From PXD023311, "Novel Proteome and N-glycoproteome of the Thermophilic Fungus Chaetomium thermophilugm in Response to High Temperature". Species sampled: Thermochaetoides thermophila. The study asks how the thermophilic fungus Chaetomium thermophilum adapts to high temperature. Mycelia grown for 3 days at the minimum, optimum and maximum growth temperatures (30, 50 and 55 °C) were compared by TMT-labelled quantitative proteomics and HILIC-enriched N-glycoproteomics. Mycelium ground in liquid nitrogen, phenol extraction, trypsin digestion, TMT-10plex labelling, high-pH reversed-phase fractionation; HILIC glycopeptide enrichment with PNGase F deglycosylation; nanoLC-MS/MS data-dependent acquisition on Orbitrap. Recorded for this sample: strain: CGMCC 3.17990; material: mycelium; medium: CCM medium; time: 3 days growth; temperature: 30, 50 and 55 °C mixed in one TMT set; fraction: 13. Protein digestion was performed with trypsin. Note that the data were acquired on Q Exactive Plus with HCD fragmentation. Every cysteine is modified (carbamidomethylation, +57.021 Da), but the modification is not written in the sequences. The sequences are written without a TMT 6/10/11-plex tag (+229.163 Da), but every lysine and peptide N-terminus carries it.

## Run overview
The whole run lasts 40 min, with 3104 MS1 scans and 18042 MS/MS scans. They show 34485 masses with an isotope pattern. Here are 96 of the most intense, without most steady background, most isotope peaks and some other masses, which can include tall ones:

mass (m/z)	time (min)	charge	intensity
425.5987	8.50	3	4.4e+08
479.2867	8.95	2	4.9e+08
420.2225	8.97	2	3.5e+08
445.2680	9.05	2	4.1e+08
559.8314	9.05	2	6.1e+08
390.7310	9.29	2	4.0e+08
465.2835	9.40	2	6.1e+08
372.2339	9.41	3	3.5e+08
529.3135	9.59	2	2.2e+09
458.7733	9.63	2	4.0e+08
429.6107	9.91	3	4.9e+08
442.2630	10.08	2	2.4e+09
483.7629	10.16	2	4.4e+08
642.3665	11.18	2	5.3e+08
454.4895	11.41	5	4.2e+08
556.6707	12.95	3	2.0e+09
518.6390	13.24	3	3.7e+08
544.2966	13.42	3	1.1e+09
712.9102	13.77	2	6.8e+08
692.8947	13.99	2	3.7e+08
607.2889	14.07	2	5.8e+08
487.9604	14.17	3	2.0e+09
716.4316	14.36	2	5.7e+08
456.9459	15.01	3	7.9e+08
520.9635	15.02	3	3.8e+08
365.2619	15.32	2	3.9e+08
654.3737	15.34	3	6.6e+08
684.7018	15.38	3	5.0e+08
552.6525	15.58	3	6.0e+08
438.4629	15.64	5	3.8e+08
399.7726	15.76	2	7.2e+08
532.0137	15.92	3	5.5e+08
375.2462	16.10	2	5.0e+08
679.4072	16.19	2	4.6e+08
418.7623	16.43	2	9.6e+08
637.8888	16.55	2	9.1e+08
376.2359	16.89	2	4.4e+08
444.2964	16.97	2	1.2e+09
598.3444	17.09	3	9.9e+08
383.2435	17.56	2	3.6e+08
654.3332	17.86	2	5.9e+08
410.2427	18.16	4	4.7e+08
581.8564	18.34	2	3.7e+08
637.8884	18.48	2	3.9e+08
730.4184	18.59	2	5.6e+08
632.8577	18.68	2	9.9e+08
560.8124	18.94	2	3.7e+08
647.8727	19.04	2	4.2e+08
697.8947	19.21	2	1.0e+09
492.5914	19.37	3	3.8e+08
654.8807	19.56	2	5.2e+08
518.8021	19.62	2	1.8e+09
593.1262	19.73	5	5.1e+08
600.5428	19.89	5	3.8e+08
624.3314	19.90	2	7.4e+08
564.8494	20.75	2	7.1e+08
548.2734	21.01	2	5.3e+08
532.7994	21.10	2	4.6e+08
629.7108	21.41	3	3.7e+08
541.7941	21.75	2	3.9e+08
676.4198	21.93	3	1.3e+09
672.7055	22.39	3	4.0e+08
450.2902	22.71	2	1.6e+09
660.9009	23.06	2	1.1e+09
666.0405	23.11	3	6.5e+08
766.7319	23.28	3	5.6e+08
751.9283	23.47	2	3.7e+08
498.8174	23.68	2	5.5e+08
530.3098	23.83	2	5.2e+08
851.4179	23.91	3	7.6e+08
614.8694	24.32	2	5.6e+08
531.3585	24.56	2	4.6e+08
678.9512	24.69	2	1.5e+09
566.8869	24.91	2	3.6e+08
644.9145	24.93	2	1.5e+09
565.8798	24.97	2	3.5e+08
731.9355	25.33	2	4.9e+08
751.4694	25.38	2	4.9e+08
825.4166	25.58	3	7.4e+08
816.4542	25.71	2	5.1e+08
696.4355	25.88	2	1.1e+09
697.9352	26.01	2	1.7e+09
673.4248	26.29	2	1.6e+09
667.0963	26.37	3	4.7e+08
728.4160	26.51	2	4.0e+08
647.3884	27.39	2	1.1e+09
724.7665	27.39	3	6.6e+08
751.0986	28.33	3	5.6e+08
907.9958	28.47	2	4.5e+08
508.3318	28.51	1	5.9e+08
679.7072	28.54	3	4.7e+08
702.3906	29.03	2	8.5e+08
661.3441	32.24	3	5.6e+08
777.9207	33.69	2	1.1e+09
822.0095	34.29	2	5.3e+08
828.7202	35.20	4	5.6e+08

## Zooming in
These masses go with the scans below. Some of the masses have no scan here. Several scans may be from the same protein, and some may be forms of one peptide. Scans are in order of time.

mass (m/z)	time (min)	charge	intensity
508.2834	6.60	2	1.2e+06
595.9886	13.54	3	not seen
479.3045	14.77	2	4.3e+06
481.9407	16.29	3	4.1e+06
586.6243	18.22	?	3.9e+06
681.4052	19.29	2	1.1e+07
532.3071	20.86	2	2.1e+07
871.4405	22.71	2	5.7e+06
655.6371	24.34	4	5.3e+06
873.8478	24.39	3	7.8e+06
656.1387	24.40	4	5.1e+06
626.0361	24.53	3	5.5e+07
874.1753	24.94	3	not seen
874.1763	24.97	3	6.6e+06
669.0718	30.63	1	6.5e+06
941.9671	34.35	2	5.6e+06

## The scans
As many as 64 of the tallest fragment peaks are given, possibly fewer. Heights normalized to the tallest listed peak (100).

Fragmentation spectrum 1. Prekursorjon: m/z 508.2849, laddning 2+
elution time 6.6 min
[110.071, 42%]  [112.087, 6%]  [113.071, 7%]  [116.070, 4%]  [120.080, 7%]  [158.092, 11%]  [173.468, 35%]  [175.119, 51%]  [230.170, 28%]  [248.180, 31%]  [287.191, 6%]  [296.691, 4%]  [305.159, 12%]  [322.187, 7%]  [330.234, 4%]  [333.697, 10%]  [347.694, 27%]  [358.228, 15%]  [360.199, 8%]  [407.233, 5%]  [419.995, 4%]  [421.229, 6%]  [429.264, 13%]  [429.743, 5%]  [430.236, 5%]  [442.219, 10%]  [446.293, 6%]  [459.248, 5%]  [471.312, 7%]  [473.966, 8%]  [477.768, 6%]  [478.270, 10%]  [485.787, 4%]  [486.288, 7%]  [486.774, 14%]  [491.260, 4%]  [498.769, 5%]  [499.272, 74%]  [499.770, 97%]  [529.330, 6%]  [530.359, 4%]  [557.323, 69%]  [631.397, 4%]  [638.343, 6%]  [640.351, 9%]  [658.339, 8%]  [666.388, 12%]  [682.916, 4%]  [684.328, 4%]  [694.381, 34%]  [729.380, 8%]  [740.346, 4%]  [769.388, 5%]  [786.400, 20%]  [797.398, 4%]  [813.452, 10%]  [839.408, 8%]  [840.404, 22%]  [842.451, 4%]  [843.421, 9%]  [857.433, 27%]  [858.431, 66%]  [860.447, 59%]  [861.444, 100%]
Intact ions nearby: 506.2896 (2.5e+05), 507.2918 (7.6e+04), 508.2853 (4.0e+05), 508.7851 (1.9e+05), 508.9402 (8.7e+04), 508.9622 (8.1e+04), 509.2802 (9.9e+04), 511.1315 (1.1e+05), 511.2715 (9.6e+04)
Best candidate: GAAQHFR - 99%
Fragment assignments:
- y1, 175.12
- y2, 322.19
- y3, 459.25
- y5, 658.34
- y6, 729.38
- b1, 287.19
- b2, 358.23
- b3, 429.26
- b4, 557.32
- b5, 694.38
- b5^2+, 347.69
- b6^2+, 421.23
- y1-NH3, 158.09
- y2-NH3, 305.16
- y3-NH3, 442.22
- a2, 330.23
- a4, 529.33
- a5, 666.39
- p-NH3^2+, 499.77
- imm H, 110.07
- imm R-NH3, 112.09
- imm F, 120.08
- intact tag, 230.17

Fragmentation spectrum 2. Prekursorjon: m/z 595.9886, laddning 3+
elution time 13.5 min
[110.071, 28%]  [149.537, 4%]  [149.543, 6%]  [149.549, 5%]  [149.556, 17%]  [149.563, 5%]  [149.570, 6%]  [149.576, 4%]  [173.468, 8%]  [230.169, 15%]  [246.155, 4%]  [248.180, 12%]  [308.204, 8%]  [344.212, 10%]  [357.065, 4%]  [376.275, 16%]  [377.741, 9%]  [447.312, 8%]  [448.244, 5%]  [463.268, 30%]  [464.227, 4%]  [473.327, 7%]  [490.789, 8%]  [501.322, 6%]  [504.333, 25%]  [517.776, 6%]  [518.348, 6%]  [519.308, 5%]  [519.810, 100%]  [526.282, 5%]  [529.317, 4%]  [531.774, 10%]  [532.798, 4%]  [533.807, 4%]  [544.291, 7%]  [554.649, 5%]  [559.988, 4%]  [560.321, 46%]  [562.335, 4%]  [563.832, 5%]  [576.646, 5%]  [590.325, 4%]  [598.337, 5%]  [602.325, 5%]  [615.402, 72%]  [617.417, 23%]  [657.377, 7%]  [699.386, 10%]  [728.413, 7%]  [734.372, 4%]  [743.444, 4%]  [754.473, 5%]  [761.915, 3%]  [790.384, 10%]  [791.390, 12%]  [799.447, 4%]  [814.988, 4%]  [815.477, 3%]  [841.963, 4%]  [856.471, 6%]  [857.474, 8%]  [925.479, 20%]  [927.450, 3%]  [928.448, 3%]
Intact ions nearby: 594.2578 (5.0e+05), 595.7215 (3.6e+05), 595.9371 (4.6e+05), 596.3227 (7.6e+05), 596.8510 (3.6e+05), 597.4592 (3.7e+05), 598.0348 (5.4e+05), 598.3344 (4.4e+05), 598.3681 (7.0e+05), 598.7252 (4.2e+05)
Best candidate: none found
Some peaks fit a peptide that may have been co-isolated: NEAIAQHGMGLGEAR (3+, m/z 594.97): y2 246.16, b3 544.29, y6 602.33, b4 657.38, b5 728.41, y8 790.38, b6 856.47, y9 927.45

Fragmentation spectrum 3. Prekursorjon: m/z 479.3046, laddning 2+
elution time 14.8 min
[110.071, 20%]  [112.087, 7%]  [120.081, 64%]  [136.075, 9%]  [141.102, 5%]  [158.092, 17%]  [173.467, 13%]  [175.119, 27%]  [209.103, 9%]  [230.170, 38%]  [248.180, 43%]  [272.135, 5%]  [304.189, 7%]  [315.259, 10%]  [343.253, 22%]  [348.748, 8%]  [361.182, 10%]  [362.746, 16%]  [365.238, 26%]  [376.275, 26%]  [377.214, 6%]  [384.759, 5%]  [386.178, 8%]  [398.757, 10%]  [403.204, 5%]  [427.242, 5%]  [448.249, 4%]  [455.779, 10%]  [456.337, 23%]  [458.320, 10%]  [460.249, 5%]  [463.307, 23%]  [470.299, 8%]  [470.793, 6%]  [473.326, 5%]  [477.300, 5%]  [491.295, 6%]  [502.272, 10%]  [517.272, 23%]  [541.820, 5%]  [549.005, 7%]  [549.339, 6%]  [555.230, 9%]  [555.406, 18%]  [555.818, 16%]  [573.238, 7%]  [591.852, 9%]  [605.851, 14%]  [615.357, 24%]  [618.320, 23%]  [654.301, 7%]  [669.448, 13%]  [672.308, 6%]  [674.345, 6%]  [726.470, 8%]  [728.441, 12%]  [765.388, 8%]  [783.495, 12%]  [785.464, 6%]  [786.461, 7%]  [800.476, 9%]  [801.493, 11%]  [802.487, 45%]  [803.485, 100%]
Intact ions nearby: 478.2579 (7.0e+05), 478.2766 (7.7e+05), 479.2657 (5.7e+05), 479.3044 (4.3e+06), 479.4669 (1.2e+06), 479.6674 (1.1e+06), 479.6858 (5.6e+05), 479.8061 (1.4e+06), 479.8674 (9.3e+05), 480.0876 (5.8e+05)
Best candidate: LIVNGGR - 99%
Fragment assignments:
- y1, 175.12
- y4, 403.20
- y5, 502.27
- y6, 615.36
- b1, 343.25
- b2, 456.34
- b3, 555.41
- b4, 669.45
- b5, 726.47
- b6, 783.50
- y1-NH3, 158.09
- y3-NH3, 272.14
- y4-NH3, 386.18
- a1, 315.26
- p-H2O^2+, 470.30
- p-NH3^2+, 470.79
- imm R-NH3, 112.09
- intact tag, 230.17

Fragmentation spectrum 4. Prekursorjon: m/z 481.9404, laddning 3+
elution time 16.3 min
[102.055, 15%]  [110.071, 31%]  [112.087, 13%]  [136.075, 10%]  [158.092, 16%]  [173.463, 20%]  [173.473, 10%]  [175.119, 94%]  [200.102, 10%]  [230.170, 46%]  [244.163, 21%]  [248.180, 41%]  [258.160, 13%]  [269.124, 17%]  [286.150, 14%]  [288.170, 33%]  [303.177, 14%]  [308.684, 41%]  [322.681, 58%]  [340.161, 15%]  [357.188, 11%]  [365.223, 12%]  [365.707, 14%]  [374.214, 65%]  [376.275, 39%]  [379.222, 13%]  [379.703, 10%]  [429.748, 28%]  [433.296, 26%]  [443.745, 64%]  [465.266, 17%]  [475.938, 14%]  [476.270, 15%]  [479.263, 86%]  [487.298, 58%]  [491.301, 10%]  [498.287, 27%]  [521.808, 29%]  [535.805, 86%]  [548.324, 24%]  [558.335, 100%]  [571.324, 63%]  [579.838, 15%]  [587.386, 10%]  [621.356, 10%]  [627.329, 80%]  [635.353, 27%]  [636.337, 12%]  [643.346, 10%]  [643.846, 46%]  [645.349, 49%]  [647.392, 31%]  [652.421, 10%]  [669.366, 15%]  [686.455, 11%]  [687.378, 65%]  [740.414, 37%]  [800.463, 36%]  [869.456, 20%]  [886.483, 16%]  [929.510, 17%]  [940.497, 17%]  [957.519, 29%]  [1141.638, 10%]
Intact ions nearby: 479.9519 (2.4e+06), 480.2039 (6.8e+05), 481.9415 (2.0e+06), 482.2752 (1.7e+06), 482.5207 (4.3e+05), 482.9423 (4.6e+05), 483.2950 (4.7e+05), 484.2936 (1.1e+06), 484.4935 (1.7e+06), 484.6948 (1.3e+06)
Best candidate: REELEALAQR - 99%
Fragment assignments:
- y1, 175.12
- y2, 303.18
- y3, 374.21
- y4, 487.30
- y5, 558.34
- y6, 687.38
- y7, 800.46
- y8, 929.51
- b2^2+, 258.16
- b3^2+, 322.68
- b4^2+, 379.22
- b5, 886.48
- b5^2+, 443.75
- b6, 957.52
- b6^2+, 479.26
- b7^2+, 535.81
- b8, 1141.64
- b8^2+, 571.32
- b9^2+, 635.35
- y1-NH3, 158.09
- y2-NH3, 286.15
- y3-NH3, 357.19
- y6-H2O, 669.37
- b2-NH3, 498.29
- b3-NH3, 627.33
- b4-NH3, 740.41
- b5-NH3, 869.46
- b6-NH3, 940.50
- p-H2O^3+, 475.94
- p-NH3^3+, 476.27
- int(AQ), 200.10
- imm E, 102.06
- imm R-NH3, 112.09
- intact tag, 230.17

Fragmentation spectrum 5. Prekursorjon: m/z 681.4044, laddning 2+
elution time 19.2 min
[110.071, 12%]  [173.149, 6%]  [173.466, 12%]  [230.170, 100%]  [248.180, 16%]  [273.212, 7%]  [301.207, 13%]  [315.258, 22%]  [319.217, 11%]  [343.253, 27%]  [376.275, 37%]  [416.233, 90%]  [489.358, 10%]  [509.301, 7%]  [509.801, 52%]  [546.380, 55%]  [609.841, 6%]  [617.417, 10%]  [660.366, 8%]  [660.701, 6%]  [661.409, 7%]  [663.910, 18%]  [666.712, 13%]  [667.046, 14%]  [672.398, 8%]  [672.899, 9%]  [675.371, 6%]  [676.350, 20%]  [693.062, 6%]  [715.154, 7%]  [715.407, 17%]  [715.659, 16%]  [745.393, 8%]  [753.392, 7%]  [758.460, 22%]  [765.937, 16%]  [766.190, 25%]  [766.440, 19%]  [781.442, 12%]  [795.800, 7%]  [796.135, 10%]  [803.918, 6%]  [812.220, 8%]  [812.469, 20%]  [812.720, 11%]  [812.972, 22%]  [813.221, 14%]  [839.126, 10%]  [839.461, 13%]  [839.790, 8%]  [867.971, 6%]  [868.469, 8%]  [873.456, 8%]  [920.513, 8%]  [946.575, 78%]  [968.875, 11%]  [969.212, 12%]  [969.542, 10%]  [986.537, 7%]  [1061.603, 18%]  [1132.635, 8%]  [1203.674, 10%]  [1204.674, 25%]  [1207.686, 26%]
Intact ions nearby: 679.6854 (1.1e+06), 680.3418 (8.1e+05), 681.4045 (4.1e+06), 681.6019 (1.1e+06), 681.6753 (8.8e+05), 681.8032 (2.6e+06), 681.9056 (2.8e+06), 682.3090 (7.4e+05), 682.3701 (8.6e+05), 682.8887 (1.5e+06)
Best candidate: AN[Deamidated]SLEQLK - 98%
Fragment assignments:
- y1, 376.28
- y2, 489.36
- y3, 617.42
- y6, 946.58
- y7, 1061.60
- b1, 301.21
- b2, 416.23
- b5, 745.39
- b6, 873.46
- b7, 986.54
- a1, 273.21
- p-H2O^2+, 672.40
- intact tag, 230.17
- p-H2O^2+ isotope, 672.90

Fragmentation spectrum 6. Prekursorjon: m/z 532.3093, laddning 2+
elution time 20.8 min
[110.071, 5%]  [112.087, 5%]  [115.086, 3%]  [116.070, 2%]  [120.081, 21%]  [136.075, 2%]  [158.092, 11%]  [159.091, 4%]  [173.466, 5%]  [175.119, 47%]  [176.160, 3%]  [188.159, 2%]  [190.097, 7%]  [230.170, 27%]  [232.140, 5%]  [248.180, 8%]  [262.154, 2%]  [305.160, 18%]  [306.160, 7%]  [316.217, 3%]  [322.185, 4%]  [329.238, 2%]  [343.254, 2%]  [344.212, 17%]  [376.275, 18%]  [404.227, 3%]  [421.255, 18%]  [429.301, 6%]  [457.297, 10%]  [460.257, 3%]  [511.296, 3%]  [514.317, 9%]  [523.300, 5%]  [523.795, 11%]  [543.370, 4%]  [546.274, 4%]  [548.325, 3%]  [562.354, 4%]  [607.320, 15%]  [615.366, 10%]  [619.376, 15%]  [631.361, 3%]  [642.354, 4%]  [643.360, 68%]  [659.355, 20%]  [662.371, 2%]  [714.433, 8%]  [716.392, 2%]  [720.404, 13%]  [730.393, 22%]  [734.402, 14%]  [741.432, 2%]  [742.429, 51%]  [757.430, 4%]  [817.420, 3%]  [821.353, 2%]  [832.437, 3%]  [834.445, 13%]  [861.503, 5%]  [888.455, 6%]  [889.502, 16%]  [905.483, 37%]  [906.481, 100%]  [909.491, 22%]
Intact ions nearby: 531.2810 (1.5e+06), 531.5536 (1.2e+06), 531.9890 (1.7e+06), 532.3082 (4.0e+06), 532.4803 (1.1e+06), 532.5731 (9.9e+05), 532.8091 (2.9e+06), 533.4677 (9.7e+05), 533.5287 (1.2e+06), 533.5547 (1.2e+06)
Best candidate: NIGEVFR - 99%
Fragment assignments:
- y1, 175.12
- y2, 322.19
- y3, 421.26
- y5, 607.32
- y6, 720.40
- b1, 344.21
- b2, 457.30
- b3, 514.32
- b4, 643.36
- b5, 742.43
- b6, 889.50
- y1-NH3, 158.09
- y2-NH3, 305.16
- y3-NH3, 404.23
- a1, 316.22
- a2, 429.30
- a4, 615.37
- a5, 714.43
- a6, 861.50
- p-H2O^2+, 523.30
- p-NH3^2+, 523.80
- imm R-NH3, 112.09
- imm F, 120.08
- intact tag, 230.17

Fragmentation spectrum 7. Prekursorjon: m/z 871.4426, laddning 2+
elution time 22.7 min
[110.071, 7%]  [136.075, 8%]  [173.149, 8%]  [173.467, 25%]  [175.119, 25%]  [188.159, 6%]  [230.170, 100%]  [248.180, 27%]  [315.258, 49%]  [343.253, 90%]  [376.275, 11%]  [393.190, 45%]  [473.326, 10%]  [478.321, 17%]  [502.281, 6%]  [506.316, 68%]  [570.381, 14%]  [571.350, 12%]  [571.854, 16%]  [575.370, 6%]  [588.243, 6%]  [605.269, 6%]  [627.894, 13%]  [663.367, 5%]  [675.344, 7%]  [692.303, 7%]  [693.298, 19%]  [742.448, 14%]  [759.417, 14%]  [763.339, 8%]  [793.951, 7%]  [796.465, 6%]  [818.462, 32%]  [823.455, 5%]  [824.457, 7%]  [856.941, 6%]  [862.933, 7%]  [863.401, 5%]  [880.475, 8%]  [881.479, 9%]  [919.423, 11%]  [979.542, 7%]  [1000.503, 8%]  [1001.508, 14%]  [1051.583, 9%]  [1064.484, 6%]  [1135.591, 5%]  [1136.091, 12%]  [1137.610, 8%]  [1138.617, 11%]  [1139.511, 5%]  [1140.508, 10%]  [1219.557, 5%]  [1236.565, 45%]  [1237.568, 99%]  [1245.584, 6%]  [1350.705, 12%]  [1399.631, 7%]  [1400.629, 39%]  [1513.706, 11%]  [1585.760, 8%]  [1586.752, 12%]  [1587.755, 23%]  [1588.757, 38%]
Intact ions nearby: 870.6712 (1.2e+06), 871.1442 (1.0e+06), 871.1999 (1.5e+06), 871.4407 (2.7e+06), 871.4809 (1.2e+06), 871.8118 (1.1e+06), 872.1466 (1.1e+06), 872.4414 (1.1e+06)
Best candidate: LYPGYGVASPDMSR - 99%
Fragment assignments:
- y1, 175.12
- y3, 393.19
- y5, 605.27
- y6, 692.30
- y7, 763.34
- y9, 919.42
- y11, 1139.51
- y12, 1236.57
- y13, 1399.63
- b1, 343.25
- b2, 506.32
- b5, 823.46
- b6, 880.48
- b7, 979.54
- b9, 1137.61
- y5-NH3, 588.24
- y10-H2O, 1064.48
- a1, 315.26
- a2, 478.32
- a3, 575.37
- p-NH3^2+, 862.93
- imm Y, 136.08
- intact tag, 230.17
- b9 isotope, 1138.62

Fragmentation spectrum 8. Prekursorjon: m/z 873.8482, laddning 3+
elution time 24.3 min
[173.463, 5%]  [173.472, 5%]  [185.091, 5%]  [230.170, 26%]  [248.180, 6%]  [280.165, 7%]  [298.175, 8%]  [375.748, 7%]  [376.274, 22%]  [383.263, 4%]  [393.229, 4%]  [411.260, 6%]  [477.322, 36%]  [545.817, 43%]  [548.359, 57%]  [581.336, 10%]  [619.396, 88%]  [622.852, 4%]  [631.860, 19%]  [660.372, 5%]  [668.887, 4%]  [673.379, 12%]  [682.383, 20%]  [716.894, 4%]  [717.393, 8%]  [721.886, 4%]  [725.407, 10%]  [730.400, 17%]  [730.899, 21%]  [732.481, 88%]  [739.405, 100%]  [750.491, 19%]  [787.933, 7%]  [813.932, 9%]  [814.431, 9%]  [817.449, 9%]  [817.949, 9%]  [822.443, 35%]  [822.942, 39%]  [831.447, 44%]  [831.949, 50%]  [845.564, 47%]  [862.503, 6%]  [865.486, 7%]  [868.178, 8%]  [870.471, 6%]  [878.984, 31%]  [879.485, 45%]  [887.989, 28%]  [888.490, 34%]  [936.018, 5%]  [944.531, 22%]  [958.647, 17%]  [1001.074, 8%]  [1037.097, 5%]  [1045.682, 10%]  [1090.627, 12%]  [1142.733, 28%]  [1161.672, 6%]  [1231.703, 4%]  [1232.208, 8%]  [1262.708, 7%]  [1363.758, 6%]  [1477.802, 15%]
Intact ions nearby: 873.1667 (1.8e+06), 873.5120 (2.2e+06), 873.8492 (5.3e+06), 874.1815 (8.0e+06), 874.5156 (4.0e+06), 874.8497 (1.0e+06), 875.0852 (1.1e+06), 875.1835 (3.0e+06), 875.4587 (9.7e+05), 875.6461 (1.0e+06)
Best candidate: YKPQDATTNPSLILAATK - 99%
Fragment assignments:
- y1, 376.27
- y2, 477.32
- y3, 548.36
- y4, 619.40
- y5, 732.48
- y6, 845.56
- y7, 958.65
- y8, 1045.68
- y9, 1142.73
- b1, 393.23
- b2, 750.49
- b2^2+, 375.75
- b5, 1090.63
- b5^2+, 545.82
- b6, 1161.67
- b6^2+, 581.34
- b7, 1262.71
- b7^2+, 631.86
- b8, 1363.76
- b8^2+, 682.38
- b9, 1477.80
- b9^2+, 739.41
- b10^2+, 787.93
- b11^2+, 831.45
- b12^2+, 887.99
- b13^2+, 944.53
- b14^2+, 1001.07
- b7-H2O^2+, 622.85
- b8-H2O^2+, 673.38
- b9-H2O^2+, 730.40
- b11-H2O^2+, 822.44
- b12-H2O^2+, 878.98
- b13-NH3^2+, 936.02
- p-NH3^3+, 868.18
- int(PS), 185.09
- int(PSL-H2O), 280.17
- int(PSL), 298.18
- int(PSLI), 411.26
- intact tag, 230.17
- b9-H2O^2+ isotope, 730.90
- b11-H2O^2+ isotope, 822.94
- b11^2+ isotope, 831.95
- b12-H2O^2+ isotope, 879.49
- b12^2+ isotope, 888.49

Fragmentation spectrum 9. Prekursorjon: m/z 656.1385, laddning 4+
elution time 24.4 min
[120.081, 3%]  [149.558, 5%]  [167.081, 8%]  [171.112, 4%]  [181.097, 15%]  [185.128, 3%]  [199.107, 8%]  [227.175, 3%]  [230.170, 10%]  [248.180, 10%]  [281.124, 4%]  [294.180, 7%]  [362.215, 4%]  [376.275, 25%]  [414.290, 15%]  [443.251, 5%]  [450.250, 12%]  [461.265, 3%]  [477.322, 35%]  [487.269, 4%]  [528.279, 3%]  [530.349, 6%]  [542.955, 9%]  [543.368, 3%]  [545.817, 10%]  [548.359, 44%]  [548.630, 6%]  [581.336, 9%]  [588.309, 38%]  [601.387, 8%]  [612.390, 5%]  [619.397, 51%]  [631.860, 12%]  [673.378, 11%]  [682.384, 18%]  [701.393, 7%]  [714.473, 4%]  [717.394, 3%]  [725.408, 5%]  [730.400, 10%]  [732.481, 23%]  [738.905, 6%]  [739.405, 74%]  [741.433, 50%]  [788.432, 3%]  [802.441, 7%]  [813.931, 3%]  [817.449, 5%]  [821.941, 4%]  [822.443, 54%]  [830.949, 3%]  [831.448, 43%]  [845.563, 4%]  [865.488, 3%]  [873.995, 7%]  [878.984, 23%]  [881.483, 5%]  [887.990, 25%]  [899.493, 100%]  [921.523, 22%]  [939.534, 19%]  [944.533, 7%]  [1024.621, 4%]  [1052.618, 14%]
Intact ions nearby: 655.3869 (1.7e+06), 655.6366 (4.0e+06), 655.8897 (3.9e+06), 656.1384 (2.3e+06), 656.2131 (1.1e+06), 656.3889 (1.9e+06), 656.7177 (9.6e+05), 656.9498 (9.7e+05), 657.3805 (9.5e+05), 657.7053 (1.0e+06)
Best candidate: YKPQDATTNPSLILAATK with an M+2 precursor - 99%
Fragment assignments:
- y1, 376.28
- y2, 477.32
- y3, 548.36
- y4, 619.40
- y5, 732.48
- y6, 845.56
- b5^2+, 545.82
- b6^2+, 581.34
- b7^2+, 631.86
- b8^2+, 682.38
- b9^2+, 739.41
- b11^2+, 831.45
- b12^2+, 887.99
- b13^2+, 944.53
- y3-H2O, 530.35
- y4-H2O, 601.39
- y5-H2O, 714.47
- b8-H2O^2+, 673.38
- b9-H2O^2+, 730.40
- b11-H2O^2+, 822.44
- b12-H2O^2+, 878.98
- int(LA), 185.13
- int(LI), 227.18
- intact tag, 230.17

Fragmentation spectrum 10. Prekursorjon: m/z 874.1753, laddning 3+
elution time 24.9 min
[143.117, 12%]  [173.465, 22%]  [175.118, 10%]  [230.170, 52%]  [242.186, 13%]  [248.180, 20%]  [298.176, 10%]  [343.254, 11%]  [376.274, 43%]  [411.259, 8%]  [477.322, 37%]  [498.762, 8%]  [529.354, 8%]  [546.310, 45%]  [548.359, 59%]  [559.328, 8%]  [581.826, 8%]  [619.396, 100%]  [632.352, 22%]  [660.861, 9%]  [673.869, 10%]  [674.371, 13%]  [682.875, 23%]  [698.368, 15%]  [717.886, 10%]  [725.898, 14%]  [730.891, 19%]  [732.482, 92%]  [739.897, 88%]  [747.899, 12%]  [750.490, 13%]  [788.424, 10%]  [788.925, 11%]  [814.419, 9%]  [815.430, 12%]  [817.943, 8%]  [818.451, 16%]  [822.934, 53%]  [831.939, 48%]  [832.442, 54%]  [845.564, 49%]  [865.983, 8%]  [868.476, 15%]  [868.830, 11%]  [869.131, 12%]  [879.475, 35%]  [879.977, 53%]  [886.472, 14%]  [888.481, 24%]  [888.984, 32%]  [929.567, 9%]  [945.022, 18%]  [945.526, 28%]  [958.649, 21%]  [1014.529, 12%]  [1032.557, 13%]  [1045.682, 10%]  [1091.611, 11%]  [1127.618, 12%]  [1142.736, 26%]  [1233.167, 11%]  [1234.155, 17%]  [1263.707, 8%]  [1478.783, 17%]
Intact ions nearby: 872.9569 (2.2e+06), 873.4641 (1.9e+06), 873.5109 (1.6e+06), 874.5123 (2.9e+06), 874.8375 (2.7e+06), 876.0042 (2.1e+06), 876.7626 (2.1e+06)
Relative to scan 8, the neutral mass is about 0.98 Da heavier. Shared peaks include that scan's y2, y3, y4, y5, y6, y7, y8 and y9. Moved by the same mass, divided by the ion's charge: scan 8's b5 to 1091.61, b5^2+ to 546.31, b6^2+ to 581.83, b7 to 1263.71, b7^2+ to 632.35.
Best candidate: YKPQ[Deamidated]DATTNPSLILAATK - 95%
Fragment assignments:
- y1, 376.27
- y2, 477.32
- y3, 548.36
- y4, 619.40
- y5, 732.48
- y6, 845.56
- y7, 958.65
- y8, 1045.68
- y9, 1142.74
- b2, 750.49
- b5, 1091.61
- b5^2+, 546.31
- b6^2+, 581.83
- b7, 1263.71
- b7^2+, 632.35
- b8^2+, 682.88
- b9, 1478.78
- b9^2+, 739.90
- b10^2+, 788.42
- b11^2+, 831.94
- b12^2+, 888.48
- b13^2+, 945.02
- b8-H2O^2+, 673.87
- b9-H2O^2+, 730.89
- b11-H2O^2+, 822.93
- b12-H2O^2+, 879.48
- int(PSL), 298.18
- int(PSLI), 411.26
- intact tag, 230.17
- b8-H2O^2+ isotope, 674.37
- b10^2+ isotope, 788.93
- b11^2+ isotope, 832.44
- b12-H2O^2+ isotope, 879.98
- b12^2+ isotope, 888.98
- b13^2+ isotope, 945.53

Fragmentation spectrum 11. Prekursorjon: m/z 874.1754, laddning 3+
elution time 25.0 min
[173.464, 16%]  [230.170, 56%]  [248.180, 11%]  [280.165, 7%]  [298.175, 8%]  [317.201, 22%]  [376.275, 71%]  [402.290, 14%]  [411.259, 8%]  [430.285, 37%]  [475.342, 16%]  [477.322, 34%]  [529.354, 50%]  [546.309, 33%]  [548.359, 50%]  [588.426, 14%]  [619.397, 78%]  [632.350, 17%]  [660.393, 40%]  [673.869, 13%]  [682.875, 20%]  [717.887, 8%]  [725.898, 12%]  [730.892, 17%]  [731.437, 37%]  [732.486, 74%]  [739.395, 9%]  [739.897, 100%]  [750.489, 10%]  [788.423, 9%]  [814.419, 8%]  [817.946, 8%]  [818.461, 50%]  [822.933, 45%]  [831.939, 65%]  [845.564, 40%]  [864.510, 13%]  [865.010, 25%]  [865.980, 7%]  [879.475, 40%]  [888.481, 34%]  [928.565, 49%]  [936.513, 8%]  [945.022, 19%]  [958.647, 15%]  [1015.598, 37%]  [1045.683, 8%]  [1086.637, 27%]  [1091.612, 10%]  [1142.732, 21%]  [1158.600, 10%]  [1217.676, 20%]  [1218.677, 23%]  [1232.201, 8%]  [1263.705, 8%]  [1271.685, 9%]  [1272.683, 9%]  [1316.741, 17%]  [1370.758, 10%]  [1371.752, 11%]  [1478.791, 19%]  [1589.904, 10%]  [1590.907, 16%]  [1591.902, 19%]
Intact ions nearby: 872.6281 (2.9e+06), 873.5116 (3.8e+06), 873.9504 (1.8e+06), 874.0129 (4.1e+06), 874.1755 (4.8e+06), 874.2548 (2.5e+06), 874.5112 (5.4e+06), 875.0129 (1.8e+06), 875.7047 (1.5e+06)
The same precursor as scan 10 and at about the same time. Shared peaks include scan 10's y2, y3, y4, y5, y6, y7, y8 and y9.
Best candidate: YKPQ[Deamidated]DATTNPSLILAATK - 95%
Fragment assignments:
- y1, 376.28
- y2, 477.32
- y3, 548.36
- y4, 619.40
- y5, 732.49
- y6, 845.56
- y7, 958.65
- y8, 1045.68
- y9, 1142.73
- b2, 750.49
- b5, 1091.61
- b5^2+, 546.31
- b7, 1263.71
- b7^2+, 632.35
- b8^2+, 682.88
- b9, 1478.79
- b9^2+, 739.90
- b10^2+, 788.42
- b11^2+, 831.94
- b12^2+, 888.48
- b13^2+, 945.02
- b8-H2O^2+, 673.87
- b9-H2O^2+, 730.89
- b11-H2O^2+, 822.93
- b12-H2O^2+, 879.48
- b13-NH3^2+, 936.51
- int(PSL-H2O), 280.17
- int(PSL), 298.18
- int(PSLI), 411.26
- intact tag, 230.17

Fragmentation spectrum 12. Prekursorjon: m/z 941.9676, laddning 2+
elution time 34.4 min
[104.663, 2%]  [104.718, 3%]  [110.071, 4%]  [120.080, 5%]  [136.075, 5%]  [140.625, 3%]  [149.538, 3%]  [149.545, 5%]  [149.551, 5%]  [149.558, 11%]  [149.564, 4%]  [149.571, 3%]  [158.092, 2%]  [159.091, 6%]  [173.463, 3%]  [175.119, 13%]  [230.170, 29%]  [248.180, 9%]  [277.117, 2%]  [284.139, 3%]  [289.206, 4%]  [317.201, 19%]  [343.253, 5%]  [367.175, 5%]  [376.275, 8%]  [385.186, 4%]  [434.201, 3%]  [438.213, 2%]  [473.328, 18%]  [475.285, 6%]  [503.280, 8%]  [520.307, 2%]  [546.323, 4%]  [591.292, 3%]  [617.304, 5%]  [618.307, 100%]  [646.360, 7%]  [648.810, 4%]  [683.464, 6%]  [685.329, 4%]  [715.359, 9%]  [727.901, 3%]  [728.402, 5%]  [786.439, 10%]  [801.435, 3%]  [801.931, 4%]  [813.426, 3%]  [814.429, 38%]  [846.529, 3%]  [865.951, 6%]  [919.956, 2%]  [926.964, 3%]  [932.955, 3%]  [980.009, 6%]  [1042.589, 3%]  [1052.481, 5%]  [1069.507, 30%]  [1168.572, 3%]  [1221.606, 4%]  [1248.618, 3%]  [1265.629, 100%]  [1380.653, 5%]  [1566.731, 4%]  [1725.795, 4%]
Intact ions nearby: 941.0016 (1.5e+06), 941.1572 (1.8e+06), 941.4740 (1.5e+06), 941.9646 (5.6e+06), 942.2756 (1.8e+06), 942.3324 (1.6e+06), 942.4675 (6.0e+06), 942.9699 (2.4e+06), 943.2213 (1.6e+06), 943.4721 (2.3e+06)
Best candidate: SWDPVPWTAYFER - 99%
Fragment assignments:
- y1, 175.12
- y5, 685.33
- y8, 1069.51
- y9, 1168.57
- y10, 1265.63
- y11, 1380.65
- y12, 1566.73
- b1, 317.20
- b2, 503.28
- b3, 618.31
- b4, 715.36
- b5, 814.43
- y1-NH3, 158.09
- y3-NH3, 434.20
- y8-NH3, 1052.48
- a1, 289.21
- a2, 475.29
- p-H2O^2+, 932.96
- int(FE), 277.12
- int(PW), 284.14
- int(PWT-H2O), 367.18
- int(PWT), 385.19
- imm F, 120.08
- imm Y, 136.08
- imm W, 159.09
- intact tag, 230.17

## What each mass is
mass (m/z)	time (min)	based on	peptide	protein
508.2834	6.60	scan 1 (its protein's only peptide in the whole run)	GAAQHFR	Mannan endo-1,6-alpha-mannosidase (G0S3F2) (rests on one peptide)
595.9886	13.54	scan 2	unknown	-
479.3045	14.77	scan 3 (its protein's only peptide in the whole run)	LIVNGGR	Uncharacterized protein (G0SD06) (rests on one peptide)
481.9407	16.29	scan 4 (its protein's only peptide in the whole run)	REELEALAQR	Acetyl-CoA synthetase-like protein (G0S0P6) (rests on one peptide)
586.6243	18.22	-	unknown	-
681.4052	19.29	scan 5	AN[Deamidated]SLEQLK	Transaldolase (G0S1F6)
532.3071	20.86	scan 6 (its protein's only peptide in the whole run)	NIGEVFR	Enoyl reductase (ER) domain-containing protein (G0S2N2) (rests on one peptide)
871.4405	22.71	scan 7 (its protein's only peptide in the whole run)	LYPGYGVASPDMSR	SCP / tpx-1 / ag5 / PR-1 / sc7 family of extracellular domain-containing protein (G0S0R4) (rests on one peptide)
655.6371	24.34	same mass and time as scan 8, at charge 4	YKPQDATTNPSLILAATK	Transaldolase (G0S1F6)
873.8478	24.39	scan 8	YKPQDATTNPSLILAATK	Transaldolase (G0S1F6)
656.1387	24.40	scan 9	YKPQDATTNPSLILAATK with an M+2 precursor	Transaldolase (G0S1F6)
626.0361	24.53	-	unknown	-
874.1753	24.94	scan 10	YKPQ[Deamidated]DATTNPSLILAATK	Transaldolase (G0S1F6)
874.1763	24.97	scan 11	YKPQ[Deamidated]DATTNPSLILAATK	Transaldolase (G0S1F6)
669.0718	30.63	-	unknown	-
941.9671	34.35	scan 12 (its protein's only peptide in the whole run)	SWDPVPWTAYFER	Protein phosphatase methylesterase 1 (G0SBK3) (rests on one peptide)

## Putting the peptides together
- Scans 5, 8, 9, 10 and 11: 2 peptides of Transaldolase (CTHT_0013420, G0S1F6, Chaetomium thermophilum). These scans cover residues 2-9 and 28-45 of its 321 residues.